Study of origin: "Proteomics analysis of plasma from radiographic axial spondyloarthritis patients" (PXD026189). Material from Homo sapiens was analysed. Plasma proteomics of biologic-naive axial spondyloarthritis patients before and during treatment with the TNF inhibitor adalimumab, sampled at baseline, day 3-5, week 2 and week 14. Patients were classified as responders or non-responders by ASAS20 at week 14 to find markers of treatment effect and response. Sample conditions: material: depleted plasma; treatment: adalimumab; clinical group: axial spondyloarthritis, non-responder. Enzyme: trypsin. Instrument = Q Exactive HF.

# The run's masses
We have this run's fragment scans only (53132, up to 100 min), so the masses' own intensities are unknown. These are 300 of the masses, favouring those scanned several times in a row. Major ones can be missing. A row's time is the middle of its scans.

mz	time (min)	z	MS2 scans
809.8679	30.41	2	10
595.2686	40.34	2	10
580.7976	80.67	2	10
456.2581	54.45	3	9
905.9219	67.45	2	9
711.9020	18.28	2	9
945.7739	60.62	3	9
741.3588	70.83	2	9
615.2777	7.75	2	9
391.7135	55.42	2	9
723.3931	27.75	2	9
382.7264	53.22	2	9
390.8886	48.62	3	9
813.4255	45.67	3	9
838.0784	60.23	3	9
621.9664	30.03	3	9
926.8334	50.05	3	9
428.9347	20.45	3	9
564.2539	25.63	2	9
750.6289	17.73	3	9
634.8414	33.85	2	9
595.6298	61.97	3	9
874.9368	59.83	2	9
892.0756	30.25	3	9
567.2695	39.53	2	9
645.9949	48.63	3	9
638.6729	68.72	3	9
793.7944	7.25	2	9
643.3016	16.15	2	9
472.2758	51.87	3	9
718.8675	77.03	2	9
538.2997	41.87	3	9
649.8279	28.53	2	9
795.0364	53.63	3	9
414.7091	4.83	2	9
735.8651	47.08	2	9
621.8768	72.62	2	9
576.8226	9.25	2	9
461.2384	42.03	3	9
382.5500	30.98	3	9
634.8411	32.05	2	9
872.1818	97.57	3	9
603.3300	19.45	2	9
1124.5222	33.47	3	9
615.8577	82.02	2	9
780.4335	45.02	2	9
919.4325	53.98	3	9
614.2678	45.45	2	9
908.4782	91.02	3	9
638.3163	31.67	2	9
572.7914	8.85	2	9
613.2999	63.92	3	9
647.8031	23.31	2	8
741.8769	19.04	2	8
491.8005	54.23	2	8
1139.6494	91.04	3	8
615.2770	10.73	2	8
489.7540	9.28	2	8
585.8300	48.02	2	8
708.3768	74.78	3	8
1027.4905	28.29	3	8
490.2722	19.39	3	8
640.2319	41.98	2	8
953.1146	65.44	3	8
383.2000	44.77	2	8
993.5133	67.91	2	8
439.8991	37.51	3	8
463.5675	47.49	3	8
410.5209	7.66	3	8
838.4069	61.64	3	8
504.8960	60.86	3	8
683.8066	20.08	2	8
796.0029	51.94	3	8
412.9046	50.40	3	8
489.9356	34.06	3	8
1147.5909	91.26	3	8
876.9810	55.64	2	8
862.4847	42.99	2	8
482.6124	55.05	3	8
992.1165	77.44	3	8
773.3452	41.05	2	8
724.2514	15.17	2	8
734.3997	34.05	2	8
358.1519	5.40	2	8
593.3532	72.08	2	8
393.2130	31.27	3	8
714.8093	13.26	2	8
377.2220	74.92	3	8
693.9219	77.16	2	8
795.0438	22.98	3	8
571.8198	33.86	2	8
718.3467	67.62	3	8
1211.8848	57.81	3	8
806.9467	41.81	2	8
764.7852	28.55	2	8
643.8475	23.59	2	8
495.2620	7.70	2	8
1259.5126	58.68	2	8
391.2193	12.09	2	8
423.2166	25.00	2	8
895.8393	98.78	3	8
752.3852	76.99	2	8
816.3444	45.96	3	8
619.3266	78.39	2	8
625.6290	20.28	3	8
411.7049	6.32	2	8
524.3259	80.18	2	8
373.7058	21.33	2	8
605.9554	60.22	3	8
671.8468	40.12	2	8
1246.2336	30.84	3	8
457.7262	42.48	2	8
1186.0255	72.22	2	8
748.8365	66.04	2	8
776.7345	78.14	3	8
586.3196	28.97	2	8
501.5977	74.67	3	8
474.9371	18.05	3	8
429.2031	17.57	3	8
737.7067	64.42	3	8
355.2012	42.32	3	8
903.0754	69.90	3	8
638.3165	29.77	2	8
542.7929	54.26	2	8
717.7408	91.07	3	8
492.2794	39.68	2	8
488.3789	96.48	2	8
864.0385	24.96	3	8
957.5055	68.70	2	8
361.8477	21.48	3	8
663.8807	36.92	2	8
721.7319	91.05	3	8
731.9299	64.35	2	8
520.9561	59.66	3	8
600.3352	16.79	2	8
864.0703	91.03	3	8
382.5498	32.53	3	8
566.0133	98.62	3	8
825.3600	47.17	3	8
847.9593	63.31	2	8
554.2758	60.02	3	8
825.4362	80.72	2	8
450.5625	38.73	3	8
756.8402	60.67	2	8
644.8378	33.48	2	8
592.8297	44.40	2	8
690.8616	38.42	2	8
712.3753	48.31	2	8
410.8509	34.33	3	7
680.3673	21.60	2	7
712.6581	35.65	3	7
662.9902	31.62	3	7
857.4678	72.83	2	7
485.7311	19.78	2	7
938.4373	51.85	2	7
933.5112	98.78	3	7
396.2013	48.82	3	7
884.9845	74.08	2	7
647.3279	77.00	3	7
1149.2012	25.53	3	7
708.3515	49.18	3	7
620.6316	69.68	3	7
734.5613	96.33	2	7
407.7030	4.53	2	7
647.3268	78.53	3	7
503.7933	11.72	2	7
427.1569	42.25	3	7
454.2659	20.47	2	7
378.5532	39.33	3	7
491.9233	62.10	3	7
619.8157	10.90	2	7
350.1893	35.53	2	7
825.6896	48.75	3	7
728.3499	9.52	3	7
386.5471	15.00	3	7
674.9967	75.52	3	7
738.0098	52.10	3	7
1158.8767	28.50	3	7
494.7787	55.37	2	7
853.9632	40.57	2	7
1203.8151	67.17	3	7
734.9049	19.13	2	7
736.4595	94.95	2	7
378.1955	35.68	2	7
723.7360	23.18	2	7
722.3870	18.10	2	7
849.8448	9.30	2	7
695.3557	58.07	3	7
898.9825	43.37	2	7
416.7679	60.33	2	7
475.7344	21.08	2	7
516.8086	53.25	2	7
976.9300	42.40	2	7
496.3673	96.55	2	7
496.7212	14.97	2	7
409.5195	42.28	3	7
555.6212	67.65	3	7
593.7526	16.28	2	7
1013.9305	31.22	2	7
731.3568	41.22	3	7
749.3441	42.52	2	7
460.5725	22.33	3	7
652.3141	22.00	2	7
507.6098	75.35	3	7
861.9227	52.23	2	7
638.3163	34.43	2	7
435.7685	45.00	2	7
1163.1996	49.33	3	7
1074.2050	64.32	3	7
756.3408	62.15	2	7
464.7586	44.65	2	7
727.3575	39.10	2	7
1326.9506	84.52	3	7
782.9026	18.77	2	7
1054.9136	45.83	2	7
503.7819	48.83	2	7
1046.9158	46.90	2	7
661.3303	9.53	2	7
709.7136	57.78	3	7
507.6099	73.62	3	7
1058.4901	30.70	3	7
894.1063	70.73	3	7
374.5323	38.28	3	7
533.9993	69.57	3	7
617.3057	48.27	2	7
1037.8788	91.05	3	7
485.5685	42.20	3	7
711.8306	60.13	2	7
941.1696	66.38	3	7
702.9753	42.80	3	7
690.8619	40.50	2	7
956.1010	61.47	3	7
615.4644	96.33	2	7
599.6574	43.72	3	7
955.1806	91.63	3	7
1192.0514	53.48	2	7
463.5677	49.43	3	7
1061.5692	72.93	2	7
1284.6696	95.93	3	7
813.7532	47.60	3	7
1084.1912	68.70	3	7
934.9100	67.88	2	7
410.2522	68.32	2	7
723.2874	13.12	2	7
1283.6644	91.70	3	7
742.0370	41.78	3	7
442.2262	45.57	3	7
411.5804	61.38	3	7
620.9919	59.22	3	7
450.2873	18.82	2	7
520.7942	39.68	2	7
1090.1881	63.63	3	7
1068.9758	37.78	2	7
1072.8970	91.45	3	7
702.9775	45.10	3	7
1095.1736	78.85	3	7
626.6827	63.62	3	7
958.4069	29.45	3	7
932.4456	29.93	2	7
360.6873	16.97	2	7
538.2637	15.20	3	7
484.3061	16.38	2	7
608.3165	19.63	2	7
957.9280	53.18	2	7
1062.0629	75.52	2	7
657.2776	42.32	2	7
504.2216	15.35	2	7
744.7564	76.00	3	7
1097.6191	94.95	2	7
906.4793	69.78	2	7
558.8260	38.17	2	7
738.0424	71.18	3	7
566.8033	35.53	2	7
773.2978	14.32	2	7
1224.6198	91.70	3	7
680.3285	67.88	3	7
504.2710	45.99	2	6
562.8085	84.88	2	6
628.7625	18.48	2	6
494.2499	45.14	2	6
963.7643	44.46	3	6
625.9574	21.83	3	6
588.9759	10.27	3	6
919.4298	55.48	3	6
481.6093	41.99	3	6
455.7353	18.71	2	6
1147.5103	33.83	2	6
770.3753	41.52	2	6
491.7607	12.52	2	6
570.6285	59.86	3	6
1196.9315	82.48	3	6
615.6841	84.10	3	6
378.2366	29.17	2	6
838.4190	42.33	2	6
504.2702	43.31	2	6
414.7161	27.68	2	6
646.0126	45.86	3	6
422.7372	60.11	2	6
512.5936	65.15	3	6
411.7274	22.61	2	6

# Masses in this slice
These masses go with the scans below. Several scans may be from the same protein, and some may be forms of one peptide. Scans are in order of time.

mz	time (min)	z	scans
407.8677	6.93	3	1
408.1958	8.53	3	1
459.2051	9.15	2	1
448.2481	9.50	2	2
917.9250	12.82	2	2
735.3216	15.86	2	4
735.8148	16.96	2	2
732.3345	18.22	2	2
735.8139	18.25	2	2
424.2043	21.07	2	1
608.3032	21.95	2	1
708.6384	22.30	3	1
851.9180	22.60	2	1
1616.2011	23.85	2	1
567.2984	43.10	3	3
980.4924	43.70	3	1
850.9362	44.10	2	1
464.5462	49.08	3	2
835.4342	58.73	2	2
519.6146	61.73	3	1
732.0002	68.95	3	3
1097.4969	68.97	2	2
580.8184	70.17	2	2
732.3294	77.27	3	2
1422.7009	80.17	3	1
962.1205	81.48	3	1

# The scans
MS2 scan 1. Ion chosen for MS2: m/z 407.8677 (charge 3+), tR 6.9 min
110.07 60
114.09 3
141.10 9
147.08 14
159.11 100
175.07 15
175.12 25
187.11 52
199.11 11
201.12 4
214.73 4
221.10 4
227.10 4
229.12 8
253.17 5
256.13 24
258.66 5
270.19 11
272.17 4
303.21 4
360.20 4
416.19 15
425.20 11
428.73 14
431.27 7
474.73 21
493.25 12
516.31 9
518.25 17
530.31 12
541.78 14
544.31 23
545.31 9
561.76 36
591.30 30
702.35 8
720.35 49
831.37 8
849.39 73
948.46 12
Suggested sequence: VSSVEEC[Carbamidomethyl]QKR
Conf.: 0.99
Protein: Plasma kallikrein (KLKB1, P03952)
Fragment matches: 147.08 [int SS-28] | 159.11 [a2] | 175.07 [int SS] | 175.12 [y1] | 187.11 [b2] | 201.12 [int VE-28] | 229.12 [int VE] | 256.13 [b3-18] | 303.21 [y2] | 416.19 [y6-18^2] | 425.20 [y6^2] | 431.27 [y3] | 474.73 [y7^2] | 518.25 [y8^2] | 561.76 [y9^2] | 591.30 [y4] | 720.35 [y5] | 849.39 [y6] | 948.46 [y7]

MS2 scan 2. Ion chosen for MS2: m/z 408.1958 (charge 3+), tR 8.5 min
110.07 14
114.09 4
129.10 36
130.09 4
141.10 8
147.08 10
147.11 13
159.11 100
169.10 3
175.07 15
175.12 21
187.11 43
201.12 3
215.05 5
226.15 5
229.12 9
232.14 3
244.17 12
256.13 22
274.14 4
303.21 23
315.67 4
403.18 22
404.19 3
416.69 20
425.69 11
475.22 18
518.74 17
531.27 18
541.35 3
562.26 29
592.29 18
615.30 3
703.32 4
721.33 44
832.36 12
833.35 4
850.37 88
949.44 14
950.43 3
Compared with scan 1, this peptide measures about 0.98 Da heavier. The peaks in common include scan 1's b2, y1 and y2. Moved by the same mass, divided by the ion's charge: scan 1's y4 to 592.29, y5 to 721.33, y6 to 850.37, y6^2 to 425.69, y7 to 949.44.
Suggested sequence: VSSVEEC[Carbamidomethyl]Q[Deamidated]KR
Conf.: 0.99
Protein: Plasma kallikrein (KLKB1, P03952)
Fragment matches: 147.08 [int SS-28] | 159.11 [a2] | 169.10 [b2-18] | 175.07 [int SS] | 175.12 [y1] | 187.11 [b2] | 201.12 [int VE-28] | 229.12 [int VE] | 256.13 [b3-18] | 274.14 [b3] | 303.21 [y2] | 416.69 [y6-18^2] | 425.69 [y6^2] | 475.22 [y7^2] | 518.74 [y8^2] | 562.26 [y9^2] | 592.29 [y4] | 703.32 [y5-18] | 721.33 [y5] | 832.36 [y6-18] | 850.37 [y6] | 949.44 [y7]

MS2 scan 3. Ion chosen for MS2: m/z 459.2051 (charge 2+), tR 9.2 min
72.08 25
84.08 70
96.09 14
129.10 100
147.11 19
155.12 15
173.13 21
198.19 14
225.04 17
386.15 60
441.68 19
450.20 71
Suggested sequence: unidentified

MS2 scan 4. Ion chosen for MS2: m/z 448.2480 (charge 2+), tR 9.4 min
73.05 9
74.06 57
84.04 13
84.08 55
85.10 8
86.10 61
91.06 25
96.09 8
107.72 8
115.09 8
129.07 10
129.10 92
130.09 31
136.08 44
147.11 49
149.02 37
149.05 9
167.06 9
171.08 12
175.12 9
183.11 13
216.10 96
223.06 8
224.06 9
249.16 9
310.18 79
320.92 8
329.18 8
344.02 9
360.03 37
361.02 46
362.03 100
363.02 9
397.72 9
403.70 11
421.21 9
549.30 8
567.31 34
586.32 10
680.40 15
Suggested sequence: TNIKEYK
Conf.: 0.99
Protein: Attractin (ATRN, O75882)
Fragment matches: 74.06 [a1] | 84.04 [immonium E-18] | 84.08 [immonium K-17] | 86.10 [immonium L/I] | 129.10 [y1-18] | 130.09 [y1-17] | 136.08 [immonium Y] | 147.11 [y1] | 216.10 [b2] | 310.18 [y2] | 329.18 [b3] | 397.72 [y6^2] | 421.21 [y3-18] | 549.30 [y4-18] | 567.31 [y4] | 586.32 [b5] | 680.40 [y5]

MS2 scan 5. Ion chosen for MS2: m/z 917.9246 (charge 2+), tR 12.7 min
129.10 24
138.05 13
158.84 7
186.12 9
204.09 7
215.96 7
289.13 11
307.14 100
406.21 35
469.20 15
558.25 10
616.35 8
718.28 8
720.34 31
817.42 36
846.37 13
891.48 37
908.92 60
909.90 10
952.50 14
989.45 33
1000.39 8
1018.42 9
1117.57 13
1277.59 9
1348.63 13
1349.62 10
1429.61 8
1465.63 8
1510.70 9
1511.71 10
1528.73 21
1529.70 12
Suggested sequence: EGGKDAC[Carbamidomethyl]KGDSGGPLVC[Carbamidomethyl]K
Conf.: 0.90
Protein: Plasma kallikrein (KLKB1, P03952)
Fragment matches: 129.10 [y1-18] | 186.12 [int GK] | 289.13 [y2-18] | 307.14 [y2] | 406.21 [y3] | 469.20 [b5-18] | 558.25 [b6] | 616.35 [y5] | 718.28 [b7] | 817.42 [y8] | 846.37 [b8] | 908.92 [precursor-18^2] | 989.45 [y10] | 1018.42 [b10] | 1117.57 [y11] | 1277.59 [y12] | 1348.63 [y13] | 1429.61 [b15] | 1510.70 [b16-18] | 1511.71 [b16-17] | 1528.73 [b16]

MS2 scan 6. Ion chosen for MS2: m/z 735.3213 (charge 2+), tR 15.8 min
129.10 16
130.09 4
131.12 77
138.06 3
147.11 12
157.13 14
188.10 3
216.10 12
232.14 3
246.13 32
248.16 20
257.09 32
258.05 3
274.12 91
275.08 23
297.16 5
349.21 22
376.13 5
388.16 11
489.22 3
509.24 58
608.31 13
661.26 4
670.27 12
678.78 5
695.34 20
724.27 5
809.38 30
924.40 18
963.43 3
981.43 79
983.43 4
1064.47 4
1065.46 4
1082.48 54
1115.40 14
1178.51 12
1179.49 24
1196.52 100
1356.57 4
Suggested sequence: LC[Carbamidomethyl]NTGDNSVC[Carbamidomethyl]TTK
Conf.: 0.99
Protein: Plasma kallikrein (KLKB1, P03952)
Fragment matches: 129.10 [y1-18] | 130.09 [y1-17] | 147.11 [y1] | 188.10 [int NT-28] | 216.10 [int NT] | 246.13 [a2] | 248.16 [y2] | 274.12 [b2] | 275.08 [int C[Carbamidomethyl]N] | 349.21 [y3] | 376.13 [int C[Carbamidomethyl]NT] | 388.16 [b3] | 489.22 [b4] | 509.24 [y4] | 608.31 [y5] | 661.26 [b6] | 670.27 [y12-17^2] | 678.78 [y12^2] | 695.34 [y6] | 809.38 [y7] | 924.40 [y8] | 963.43 [y9-18] | 981.43 [y9] | 1064.47 [y10-18] | 1065.46 [y10-17] | 1082.48 [y10] | 1178.51 [y11-18] | 1179.49 [y11-17] | 1196.52 [y11]

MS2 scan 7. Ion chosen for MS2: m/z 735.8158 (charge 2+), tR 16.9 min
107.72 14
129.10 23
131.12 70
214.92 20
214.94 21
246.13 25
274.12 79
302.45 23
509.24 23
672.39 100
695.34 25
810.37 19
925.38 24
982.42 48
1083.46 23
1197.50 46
Relative to scan 6, this peptide measures about 0.99 Da heavier. Shared peaks include that scan's b2, y4 and y6. Shifted by that mass: scan 6's y7 to 810.37, y8 to 925.38, y9 to 982.42, y10 to 1083.46, y11 to 1197.50.
Suggested sequence: LC[Carbamidomethyl]NTGDN[Deamidated]SVC[Carbamidomethyl]TTK
Conf.: 0.99
Protein: Plasma kallikrein (KLKB1, P03952)
Fragment matches: 129.10 [y1-18] | 246.13 [a2] | 274.12 [b2] | 509.24 [y4] | 695.34 [y6] | 810.37 [y7] | 925.38 [y8] | 982.42 [y9] | 1083.46 [y10] | 1197.50 [y11]

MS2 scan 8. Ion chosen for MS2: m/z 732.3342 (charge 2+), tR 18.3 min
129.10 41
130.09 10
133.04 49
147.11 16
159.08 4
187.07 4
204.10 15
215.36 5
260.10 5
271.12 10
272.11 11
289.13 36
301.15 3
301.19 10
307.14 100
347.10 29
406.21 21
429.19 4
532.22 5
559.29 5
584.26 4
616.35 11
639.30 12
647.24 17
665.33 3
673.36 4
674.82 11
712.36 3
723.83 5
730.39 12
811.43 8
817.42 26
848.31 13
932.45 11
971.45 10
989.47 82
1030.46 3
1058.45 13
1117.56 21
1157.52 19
Relative to scan 5, the neutral mass is about 371.18 Da lighter. The peaks in common include that scan's y2, y3, y5, y8, y10 and y11. Shifted by that mass: scan 5's b6 to 187.07 (b2 here), b7 to 347.10 (b3 here), b10 to 647.24 (b6 here), b15 to 1058.45 (b11 here).
Suggested sequence: DAC[Carbamidomethyl]KGDSGGPLVC[Carbamidomethyl]K
Conf.: 0.99
Protein: Plasma kallikrein (KLKB1, P03952)
Fragment matches: 129.10 [y1-18] | 130.09 [y1-17] | 133.04 [immonium C(cam)] | 147.11 [y1] | 159.08 [a2] | 187.07 [b2] | 260.10 [int VC[Carbamidomethyl]] | 289.13 [y2-18] | 301.15 [int KGD] | 307.14 [y2] | 347.10 [b3] | 406.21 [y3] | 532.22 [b5] | 559.29 [y11^2] | 616.35 [y5] | 639.30 [y12^2] | 647.24 [b6] | 673.36 [y6] | 674.82 [y13^2] | 723.83 [precursor-17^2] | 730.39 [y7] | 817.42 [y8] | 848.31 [b9] | 932.45 [y9] | 971.45 [y10-18] | 989.47 [y10] | 1030.46 [a11] | 1058.45 [b11] | 1117.56 [y11] | 1157.52 [b12]

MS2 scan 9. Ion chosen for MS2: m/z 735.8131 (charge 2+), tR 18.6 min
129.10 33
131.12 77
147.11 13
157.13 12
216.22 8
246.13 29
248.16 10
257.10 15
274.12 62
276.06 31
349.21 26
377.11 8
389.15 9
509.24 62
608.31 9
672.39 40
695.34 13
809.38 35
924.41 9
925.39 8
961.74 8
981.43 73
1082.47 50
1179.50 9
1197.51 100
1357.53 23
The same precursor as scan 7, but 2 min later. A modification may sit on another residue here, which would move the fragments between the two sites. The peaks in common include that scan's b2, y4, y6 and y11.
Suggested sequence: LC[Carbamidomethyl]N[Deamidated]TGDNSVC[Carbamidomethyl]TTK
Conf.: 0.99
Protein: Plasma kallikrein (KLKB1, P03952)
Fragment matches: 129.10 [y1-18] | 147.11 [y1] | 246.13 [a2] | 248.16 [y2] | 274.12 [b2] | 276.06 [int C[Carbamidomethyl]N[Deamidated]] | 349.21 [y3] | 377.11 [int C[Carbamidomethyl]N[Deamidated]T] | 389.15 [b3] | 509.24 [y4] | 608.31 [y5] | 695.34 [y6] | 809.38 [y7] | 924.41 [y8] | 981.43 [y9] | 1082.47 [y10] | 1179.50 [y11-18] | 1197.51 [y11] | 1357.53 [y12]

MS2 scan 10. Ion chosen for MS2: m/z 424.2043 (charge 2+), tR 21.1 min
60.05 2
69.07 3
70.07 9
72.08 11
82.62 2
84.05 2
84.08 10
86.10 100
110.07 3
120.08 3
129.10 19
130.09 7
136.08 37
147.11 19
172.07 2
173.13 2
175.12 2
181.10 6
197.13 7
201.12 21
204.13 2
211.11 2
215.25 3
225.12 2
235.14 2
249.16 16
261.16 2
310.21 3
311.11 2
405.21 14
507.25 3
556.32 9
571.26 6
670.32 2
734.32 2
Suggested sequence: IYM[Oxidation]YGGK
Conf.: 0.99
Protein: Attractin (ATRN, O75882)
Fragment matches: 84.08 [immonium K-17] | 86.10 [immonium L/I] | 129.10 [y1-18] | 130.09 [y1-17] | 136.08 [immonium Y] | 147.11 [y1] | 204.13 [y2] | 249.16 [a2] | 261.16 [y3] | 311.11 [int YM[Oxidation]] | 571.26 [y5] | 670.32 [y6-64] | 734.32 [y6]

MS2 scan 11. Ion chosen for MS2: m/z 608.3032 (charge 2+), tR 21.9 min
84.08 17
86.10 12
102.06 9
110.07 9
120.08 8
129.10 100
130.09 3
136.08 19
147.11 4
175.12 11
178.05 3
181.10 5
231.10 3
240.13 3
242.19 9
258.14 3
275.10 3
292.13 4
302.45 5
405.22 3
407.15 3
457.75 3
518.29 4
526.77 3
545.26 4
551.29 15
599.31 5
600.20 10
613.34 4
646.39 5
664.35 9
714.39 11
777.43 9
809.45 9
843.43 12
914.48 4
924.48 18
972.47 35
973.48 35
Suggested sequence: YQDYKITQ[Deamidated]R
Conf.: 0.95
Protein: Plasma kallikrein (KLKB1, P03952)
Fragment matches: 84.08 [immonium K-17] | 86.10 [immonium L/I] | 136.08 [immonium Y] | 175.12 [y1] | 275.10 [b2-17] | 292.13 [b2] | 407.15 [b3] | 518.29 [y4] | 526.77 [y8^2] | 646.39 [y5] | 809.45 [y6] | 924.48 [y7]

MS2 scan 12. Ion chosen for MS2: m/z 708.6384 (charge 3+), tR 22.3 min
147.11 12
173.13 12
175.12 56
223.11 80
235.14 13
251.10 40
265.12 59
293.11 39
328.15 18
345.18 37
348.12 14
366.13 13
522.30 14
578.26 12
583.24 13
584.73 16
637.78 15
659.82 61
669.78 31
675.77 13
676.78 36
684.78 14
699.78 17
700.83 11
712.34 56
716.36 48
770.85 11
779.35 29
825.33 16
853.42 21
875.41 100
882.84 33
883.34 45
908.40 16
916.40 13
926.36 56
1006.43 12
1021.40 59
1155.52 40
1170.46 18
Suggested sequence: YENC[Carbamidomethyl]PKDNPMYYC[Carbamidomethyl]NKK
Conf.: 0.90
Protein: Attractin (ATRN, O75882)
Fragment matches: 147.11 [y1] | 265.12 [a2] | 293.11 [b2] | 712.34 [y5] | 770.85 [y12-17^2] | 779.35 [y12^2] | 875.41 [y6] | 916.40 [y14^2] | 1021.40 [b8]

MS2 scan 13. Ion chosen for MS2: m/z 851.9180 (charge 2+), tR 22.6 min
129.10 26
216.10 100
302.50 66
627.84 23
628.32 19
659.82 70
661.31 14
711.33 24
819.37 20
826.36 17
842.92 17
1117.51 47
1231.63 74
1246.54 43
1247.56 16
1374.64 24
Against scan 4, the neutral mass is about 807.34 Da heavier. The peaks in common include that scan's b2. Shifted by that mass: scan 4's y2 to 1117.51 (y9 here), y4 to 1374.64 (y11 here).
Suggested sequence: TNIKEYKDSFSNEK
Conf.: 0.90
Protein: Attractin (ATRN, O75882)
Fragment matches: 129.10 [y1-18] | 216.10 [b2] | 711.33 [y6] | 826.36 [y7] | 842.92 [precursor-18^2] | 1117.51 [y9] | 1246.54 [y10] | 1374.64 [y11]

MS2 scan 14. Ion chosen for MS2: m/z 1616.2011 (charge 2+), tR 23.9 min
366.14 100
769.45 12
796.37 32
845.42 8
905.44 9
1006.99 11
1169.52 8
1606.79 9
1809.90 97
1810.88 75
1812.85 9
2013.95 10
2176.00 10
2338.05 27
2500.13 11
Suggested sequence: no reliable match

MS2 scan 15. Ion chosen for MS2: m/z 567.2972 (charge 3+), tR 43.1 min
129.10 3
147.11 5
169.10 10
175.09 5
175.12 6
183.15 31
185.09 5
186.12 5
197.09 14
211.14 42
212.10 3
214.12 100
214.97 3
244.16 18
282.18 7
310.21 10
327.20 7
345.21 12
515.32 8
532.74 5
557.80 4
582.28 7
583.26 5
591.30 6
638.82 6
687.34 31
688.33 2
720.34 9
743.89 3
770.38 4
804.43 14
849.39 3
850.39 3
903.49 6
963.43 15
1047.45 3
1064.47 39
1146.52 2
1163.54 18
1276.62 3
Suggested sequence: VNIPLVTNEEC[Carbamidomethyl]QKR
Conf.: 0.99
Protein: Plasma kallikrein (KLKB1, P03952)
Fragment matches: 175.12 [y1] | 183.15 [int IP-28] | 186.12 [a2] | 197.09 [b2-17] | 211.14 [int IP] | 214.12 [b2] | 310.21 [int PLV] | 327.20 [b3] | 532.74 [y8^2] | 582.28 [y9^2] | 591.30 [y4] | 638.82 [y10^2] | 687.34 [y11^2] | 720.34 [y5] | 743.89 [y12^2] | 849.39 [y6] | 850.39 [y6 13C] | 963.43 [y7] | 1047.45 [y8-17] | 1064.47 [y8] | 1146.52 [y9-17] | 1163.54 [y9] | 1276.62 [y10]

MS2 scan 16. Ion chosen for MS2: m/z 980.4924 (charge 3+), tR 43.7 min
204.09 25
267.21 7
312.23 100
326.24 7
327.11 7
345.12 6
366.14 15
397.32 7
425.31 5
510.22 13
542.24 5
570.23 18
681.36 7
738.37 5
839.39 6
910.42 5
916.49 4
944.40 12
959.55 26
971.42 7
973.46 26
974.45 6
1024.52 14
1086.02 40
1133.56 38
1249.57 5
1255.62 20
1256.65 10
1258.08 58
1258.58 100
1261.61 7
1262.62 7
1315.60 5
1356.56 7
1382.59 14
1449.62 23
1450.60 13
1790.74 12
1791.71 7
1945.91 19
Suggested sequence: no reliable match

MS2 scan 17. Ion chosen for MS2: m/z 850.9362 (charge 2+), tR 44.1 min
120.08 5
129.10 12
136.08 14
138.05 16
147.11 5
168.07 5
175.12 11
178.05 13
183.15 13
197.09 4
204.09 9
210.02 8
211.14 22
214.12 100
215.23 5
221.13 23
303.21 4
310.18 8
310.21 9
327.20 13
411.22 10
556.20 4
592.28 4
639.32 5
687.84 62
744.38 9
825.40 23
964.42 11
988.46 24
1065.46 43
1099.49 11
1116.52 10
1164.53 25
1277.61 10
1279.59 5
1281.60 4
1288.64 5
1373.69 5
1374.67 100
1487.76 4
Against scan 15, the neutral mass is about 0.99 Da heavier. Shared peaks include scan 15's b2, b3 and y1. Moved by the same mass: that scan's y4 to 592.28, y7 to 964.42, y8 to 1065.46, y9 to 1164.53, y10 to 1277.61.
Suggested sequence: VNIPLVTNEEC[Carbamidomethyl]Q[Deamidated]KR
Conf.: 0.95
Protein: Plasma kallikrein (KLKB1, P03952)
Fragment matches: 175.12 [y1] | 183.15 [int IP-28] | 197.09 [b2-17] | 211.14 [int IP] | 214.12 [b2] | 303.21 [y2] | 310.18 [b3-17] | 310.21 [int PLV] | 327.20 [b3] | 592.28 [y4] | 687.84 [y11^2] | 744.38 [y12^2] | 964.42 [y7] | 1065.46 [y8] | 1164.53 [y9] | 1277.61 [y10] | 1374.67 [y11] | 1487.76 [y12]

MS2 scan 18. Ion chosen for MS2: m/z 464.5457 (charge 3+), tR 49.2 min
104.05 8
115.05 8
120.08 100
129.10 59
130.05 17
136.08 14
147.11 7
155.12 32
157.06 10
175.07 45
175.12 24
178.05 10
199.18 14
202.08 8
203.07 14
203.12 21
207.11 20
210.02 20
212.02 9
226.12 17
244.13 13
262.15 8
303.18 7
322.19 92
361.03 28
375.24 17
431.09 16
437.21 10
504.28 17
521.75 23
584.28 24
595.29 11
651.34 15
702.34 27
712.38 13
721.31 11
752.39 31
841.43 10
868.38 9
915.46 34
Suggested sequence: DSFSNEKFDFR
Conf.: 0.99
Protein: Attractin (ATRN, O75882)
Fragment matches: 120.08 [immonium F] | 175.07 [a2] | 175.12 [y1] | 202.08 [int SN] | 203.07 [b2] | 322.19 [y2] | 437.21 [y3] | 521.75 [y8^2] | 584.28 [y4] | 595.29 [y9^2] | 712.38 [y5] | 841.43 [y6]
Likely interfering peptide: VMDKYTFELSR, 3+, precursor 463.57. Ions: 262.15 [y2] | 375.24 [y3] | 504.28 [y4] | 651.34 [y5] | 752.39 [y6] | 915.46 [y7]

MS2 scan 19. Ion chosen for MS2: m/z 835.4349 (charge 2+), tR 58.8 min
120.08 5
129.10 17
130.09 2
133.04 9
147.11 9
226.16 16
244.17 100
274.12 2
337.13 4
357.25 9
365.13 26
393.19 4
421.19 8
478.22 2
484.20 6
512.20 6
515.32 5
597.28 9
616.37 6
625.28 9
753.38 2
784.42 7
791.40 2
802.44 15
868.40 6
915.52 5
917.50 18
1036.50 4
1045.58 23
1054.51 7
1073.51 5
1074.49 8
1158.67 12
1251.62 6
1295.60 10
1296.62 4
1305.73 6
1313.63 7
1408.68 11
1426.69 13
Suggested sequence: FGC[Carbamidomethyl]FLKDSVTGTLPK
Conf.: 0.99
Protein: Plasma kallikrein (KLKB1, P03952)
Fragment matches: 120.08 [immonium F] | 129.10 [y1-18] | 130.09 [y1-17] | 133.04 [immonium C(cam)] | 147.11 [y1] | 226.16 [y2-18] | 244.17 [y2] | 337.13 [a3] | 357.25 [y3] | 365.13 [b3] | 421.19 [int C[Carbamidomethyl]FL] | 478.22 [b8^2] | 484.20 [a4] | 512.20 [b4] | 515.32 [y5] | 597.28 [a5] | 616.37 [y6] | 625.28 [b5] | 753.38 [b6] | 868.40 [b7] | 917.50 [y9] | 1036.50 [b9-18] | 1045.58 [y10] | 1054.51 [b9] | 1158.67 [y11] | 1295.60 [b12-18] | 1305.73 [y12] | 1313.63 [b12] | 1408.68 [b13-18] | 1426.69 [b13]

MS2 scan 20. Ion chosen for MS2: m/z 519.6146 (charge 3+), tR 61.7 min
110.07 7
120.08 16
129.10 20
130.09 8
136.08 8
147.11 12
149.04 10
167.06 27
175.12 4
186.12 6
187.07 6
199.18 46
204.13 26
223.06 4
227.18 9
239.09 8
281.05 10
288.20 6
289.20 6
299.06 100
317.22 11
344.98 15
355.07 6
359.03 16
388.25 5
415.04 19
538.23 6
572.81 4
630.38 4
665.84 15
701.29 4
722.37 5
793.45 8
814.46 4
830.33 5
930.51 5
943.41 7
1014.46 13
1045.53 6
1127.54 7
Suggested sequence: LLGEVDHYQ[Deamidated]LALGK
Conf.: 0.98
Protein: Ficolin-3 (FCN3, O75636)
Fragment matches: 110.07 [immonium H] | 129.10 [y1-18] | 130.09 [y1-17] | 136.08 [immonium Y] | 147.11 [y1] | 186.12 [y2-18] | 199.18 [a2] | 204.13 [y2] | 227.18 [b2] | 317.22 [y3] | 388.25 [y4] | 572.81 [y10^2] | 630.38 [y6] | 665.84 [y12^2] | 722.37 [y13^2] | 793.45 [y7] | 930.51 [y8] | 1045.53 [y9]

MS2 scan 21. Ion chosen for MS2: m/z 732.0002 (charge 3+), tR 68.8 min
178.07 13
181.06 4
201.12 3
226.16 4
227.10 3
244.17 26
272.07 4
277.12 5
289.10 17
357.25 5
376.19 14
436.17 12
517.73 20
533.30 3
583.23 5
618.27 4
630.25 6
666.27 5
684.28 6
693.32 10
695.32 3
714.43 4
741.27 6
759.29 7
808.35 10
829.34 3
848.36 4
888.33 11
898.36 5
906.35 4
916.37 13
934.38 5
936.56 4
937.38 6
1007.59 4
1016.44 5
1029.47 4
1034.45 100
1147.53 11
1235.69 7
Suggested sequence: C[Carbamidomethyl]QFFTYSLLPEDC[Carbamidomethyl]KEEK
Conf.: 0.99
Protein: Plasma kallikrein (KLKB1, P03952)
Fragment matches: 201.12 [int SL] | 227.10 [int PE] | 272.07 [b2-17] | 289.10 [b2] | 436.17 [b3] | 517.73 [y8^2] | 533.30 [y4] | 583.23 [b4] | 630.25 [int PEDC[Carbamidomethyl]K] | 666.27 [b5-18] | 684.28 [b5] | 693.32 [y5] | 759.29 [int PEDC[Carbamidomethyl]KE] | 808.35 [y6] | 829.34 [b6-18] | 916.37 [b7-18] | 934.38 [b7] | 1016.44 [y8-18] | 1034.45 [y8] | 1147.53 [y9]

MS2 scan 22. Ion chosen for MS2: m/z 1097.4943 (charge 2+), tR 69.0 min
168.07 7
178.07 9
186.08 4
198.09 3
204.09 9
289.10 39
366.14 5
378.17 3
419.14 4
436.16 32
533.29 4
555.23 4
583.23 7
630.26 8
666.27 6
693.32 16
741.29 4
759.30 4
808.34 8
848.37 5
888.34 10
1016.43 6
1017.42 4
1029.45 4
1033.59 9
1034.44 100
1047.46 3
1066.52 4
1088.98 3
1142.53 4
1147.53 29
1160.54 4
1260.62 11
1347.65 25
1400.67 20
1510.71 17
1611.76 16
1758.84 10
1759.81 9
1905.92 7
The same neutral mass as scan 21, in a different charge state and at about the same time. Recurring here: scan 21's b2, b3, b4, y4, y5, y6, y8 and y9.
Suggested sequence: C[Carbamidomethyl]QFFTYSLLPEDC[Carbamidomethyl]KEEK
Conf.: 0.99
Protein: Plasma kallikrein (KLKB1, P03952)
Fragment matches: 289.10 [b2] | 419.14 [b3-17] | 436.16 [b3] | 533.29 [y4] | 555.23 [a4] | 583.23 [b4] | 630.26 [int PEDC[Carbamidomethyl]K] | 666.27 [b5-18] | 693.32 [y5] | 759.30 [int PEDC[Carbamidomethyl]KE] | 808.34 [y6] | 1016.43 [y8-18] | 1017.42 [y8-17] | 1029.45 [b8-18] | 1034.44 [y8] | 1047.46 [b8] | 1088.98 [precursor-17^2] | 1142.53 [b9-18] | 1147.53 [y9] | 1160.54 [b9] | 1260.62 [y10] | 1347.65 [y11] | 1510.71 [y12] | 1611.76 [y13] | 1758.84 [y14] | 1905.92 [y15]

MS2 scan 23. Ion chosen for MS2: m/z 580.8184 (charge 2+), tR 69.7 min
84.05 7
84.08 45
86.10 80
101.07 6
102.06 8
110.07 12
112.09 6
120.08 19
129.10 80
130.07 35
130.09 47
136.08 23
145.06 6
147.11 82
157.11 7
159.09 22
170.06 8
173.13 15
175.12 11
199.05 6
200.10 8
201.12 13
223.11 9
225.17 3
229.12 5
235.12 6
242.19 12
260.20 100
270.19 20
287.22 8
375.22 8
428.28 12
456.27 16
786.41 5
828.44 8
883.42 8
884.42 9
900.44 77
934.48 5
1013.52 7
Suggested sequence: EKERELDIK selected as M+1
Conf.: 0.50
Not ruled out: something else, 0.50
Protein: Lebercilin (LCA5, Q86VQ0), if the peptide is right
Fragment matches: 84.05 [immonium E-18] | 84.08 [immonium K-17] | 86.10 [immonium L/I] | 102.06 [a1] | 112.09 [immonium R-17] | 129.10 [y1-18] | 130.09 [y1-17] | 147.11 [y1] | 201.12 [int LD-28] | 229.12 [int LD] | 260.20 [y2] | 375.22 [y3] | 883.42 [b7-17] | 884.42 [b7-17 13C] | 900.44 [b7] | 1013.52 [b8]

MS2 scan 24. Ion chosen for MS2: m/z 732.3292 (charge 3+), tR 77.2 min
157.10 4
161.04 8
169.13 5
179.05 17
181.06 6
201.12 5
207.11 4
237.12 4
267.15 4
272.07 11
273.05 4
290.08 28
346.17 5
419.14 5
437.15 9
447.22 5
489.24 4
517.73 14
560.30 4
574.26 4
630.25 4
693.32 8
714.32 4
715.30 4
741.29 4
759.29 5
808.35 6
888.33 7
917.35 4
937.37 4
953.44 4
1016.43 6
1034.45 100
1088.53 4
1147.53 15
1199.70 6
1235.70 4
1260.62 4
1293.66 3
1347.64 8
Relative to scan 21, the neutral mass is about 0.99 Da heavier. Shared peaks include that scan's y5, y6, y8, y8^2 and y9. Shifted by that mass: scan 21's b2 to 290.08, b3 to 437.15.
Suggested sequence: C[Carbamidomethyl]Q[Deamidated]FFTYSLLPEDC[Carbamidomethyl]KEEK
Conf.: 0.99
Protein: Plasma kallikrein (KLKB1, P03952)
Fragment matches: 201.12 [int SL] | 267.15 [y4^2] | 272.07 [b2-18] | 273.05 [b2-17] | 290.08 [b2] | 419.14 [b3-18] | 437.15 [b3] | 517.73 [y8^2] | 630.25 [int PEDC[Carbamidomethyl]K] | 693.32 [y5] | 808.35 [y6] | 917.35 [b7-18] | 953.44 [y15^2] | 1016.43 [y8-18] | 1034.45 [y8] | 1147.53 [y9] | 1260.62 [y10] | 1347.64 [y11]

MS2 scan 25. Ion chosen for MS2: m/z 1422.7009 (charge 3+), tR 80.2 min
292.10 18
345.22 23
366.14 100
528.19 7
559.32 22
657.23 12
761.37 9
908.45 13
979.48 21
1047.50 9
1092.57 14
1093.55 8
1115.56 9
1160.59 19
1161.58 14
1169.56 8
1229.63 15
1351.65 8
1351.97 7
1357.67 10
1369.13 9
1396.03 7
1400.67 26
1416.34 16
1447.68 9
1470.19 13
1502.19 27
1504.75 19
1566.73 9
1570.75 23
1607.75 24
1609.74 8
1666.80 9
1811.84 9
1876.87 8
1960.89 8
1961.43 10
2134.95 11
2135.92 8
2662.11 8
Suggested sequence: VLSNVESGFSLKPC[Carbamidomethyl]ALSEIGC[Carbamidomethyl]HM[Oxidation]NIFQHLAFSDVDVAR selected as M+2
Conf.: 0.70
Not ruled out: VLSNVESGFSLKPC[Carbamidomethyl]ALSEIGC[Carbamidomethyl]HM[Oxidation]N[Deamidated]IFQHLAFSDVDVAR selected as M+1, 0.10; something else, 0.20
The 1 Da shift has two readings: isotope or deamidation.
Protein: Plasma kallikrein (KLKB1, P03952)
Fragment matches (first sequence): 345.22 [y3] | 559.32 [y5] | 761.37 [y7] | 908.45 [y8] | 979.48 [y9] | 1092.57 [y10] | 1115.56 [b11-18] | 1229.63 [y11] | 1357.67 [y12] | 1416.34 [precursor-17^3] | 1470.19 [y26-64^2] | 1502.19 [y26^2] | 1504.75 [y13] | 1811.84 [y32^2]

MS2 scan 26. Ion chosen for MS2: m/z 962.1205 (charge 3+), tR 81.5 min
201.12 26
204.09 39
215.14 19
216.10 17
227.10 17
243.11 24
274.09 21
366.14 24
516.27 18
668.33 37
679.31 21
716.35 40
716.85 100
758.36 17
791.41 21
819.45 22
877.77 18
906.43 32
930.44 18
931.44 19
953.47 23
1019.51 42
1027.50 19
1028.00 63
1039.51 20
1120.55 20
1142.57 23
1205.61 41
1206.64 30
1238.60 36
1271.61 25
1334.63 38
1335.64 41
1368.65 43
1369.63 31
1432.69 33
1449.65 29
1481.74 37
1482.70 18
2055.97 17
Suggested sequence: no reliable match

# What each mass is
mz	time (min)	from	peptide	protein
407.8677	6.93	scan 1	VSSVEEC[Carbamidomethyl]QKR	KLKB1
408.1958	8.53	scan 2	VSSVEEC[Carbamidomethyl]Q[Deamidated]KR	KLKB1
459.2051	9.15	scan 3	unassigned	-
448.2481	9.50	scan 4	TNIKEYK	ATRN
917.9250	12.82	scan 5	EGGKDAC[Carbamidomethyl]KGDSGGPLVC[Carbamidomethyl]K	KLKB1
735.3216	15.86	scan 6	LC[Carbamidomethyl]NTGDNSVC[Carbamidomethyl]TTK	KLKB1
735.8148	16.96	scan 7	LC[Carbamidomethyl]NTGDN[Deamidated]SVC[Carbamidomethyl]TTK	KLKB1
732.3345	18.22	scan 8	DAC[Carbamidomethyl]KGDSGGPLVC[Carbamidomethyl]K	KLKB1
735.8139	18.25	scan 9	LC[Carbamidomethyl]N[Deamidated]TGDNSVC[Carbamidomethyl]TTK	KLKB1
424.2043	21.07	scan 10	IYM[Oxidation]YGGK	ATRN
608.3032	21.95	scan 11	YQDYKITQ[Deamidated]R	KLKB1
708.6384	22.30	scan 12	YENC[Carbamidomethyl]PKDNPMYYC[Carbamidomethyl]NKK	ATRN
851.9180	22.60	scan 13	TNIKEYKDSFSNEK	ATRN
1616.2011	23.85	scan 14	unassigned	-
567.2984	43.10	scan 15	VNIPLVTNEEC[Carbamidomethyl]QKR	KLKB1
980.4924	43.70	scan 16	unassigned	-
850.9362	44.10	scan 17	VNIPLVTNEEC[Carbamidomethyl]Q[Deamidated]KR	KLKB1
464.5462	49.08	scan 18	DSFSNEKFDFR	ATRN
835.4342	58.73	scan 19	FGC[Carbamidomethyl]FLKDSVTGTLPK	KLKB1
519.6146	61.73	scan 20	LLGEVDHYQ[Deamidated]LALGK	FCN3
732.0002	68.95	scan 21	C[Carbamidomethyl]QFFTYSLLPEDC[Carbamidomethyl]KEEK	KLKB1
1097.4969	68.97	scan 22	C[Carbamidomethyl]QFFTYSLLPEDC[Carbamidomethyl]KEEK	KLKB1
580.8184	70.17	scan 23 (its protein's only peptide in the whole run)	EKERELDIK selected as M+1 (only a guess)	LCA5, if the peptide is right (rests on one peptide)
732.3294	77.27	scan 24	C[Carbamidomethyl]Q[Deamidated]FFTYSLLPEDC[Carbamidomethyl]KEEK	KLKB1
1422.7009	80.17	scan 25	VLSNVESGFSLKPC[Carbamidomethyl]ALSEIGC[Carbamidomethyl]HM[Oxidation]NIFQHLAFSDVDVAR selected as M+2 (uncertain)	KLKB1
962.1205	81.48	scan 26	unassigned	-

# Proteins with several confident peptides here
- Scans 1, 2, 5, 6, 7, 8, 9, 11, 15, 17, 19, 21, 22, 24 and 25: 9 peptides of Plasma kallikrein (KLKB1, P03952). These scans cover residues 75-89, 131-140, 181-218, 328-344, 374-386, 538-560 and 568-585 of its 638 residues.
- Scans 4, 10, 12, 13 and 18: 5 peptides of Attractin (ATRN, O75882). These scans cover residues 404-410, 744-759 and 1229-1246 of its 1429 residues.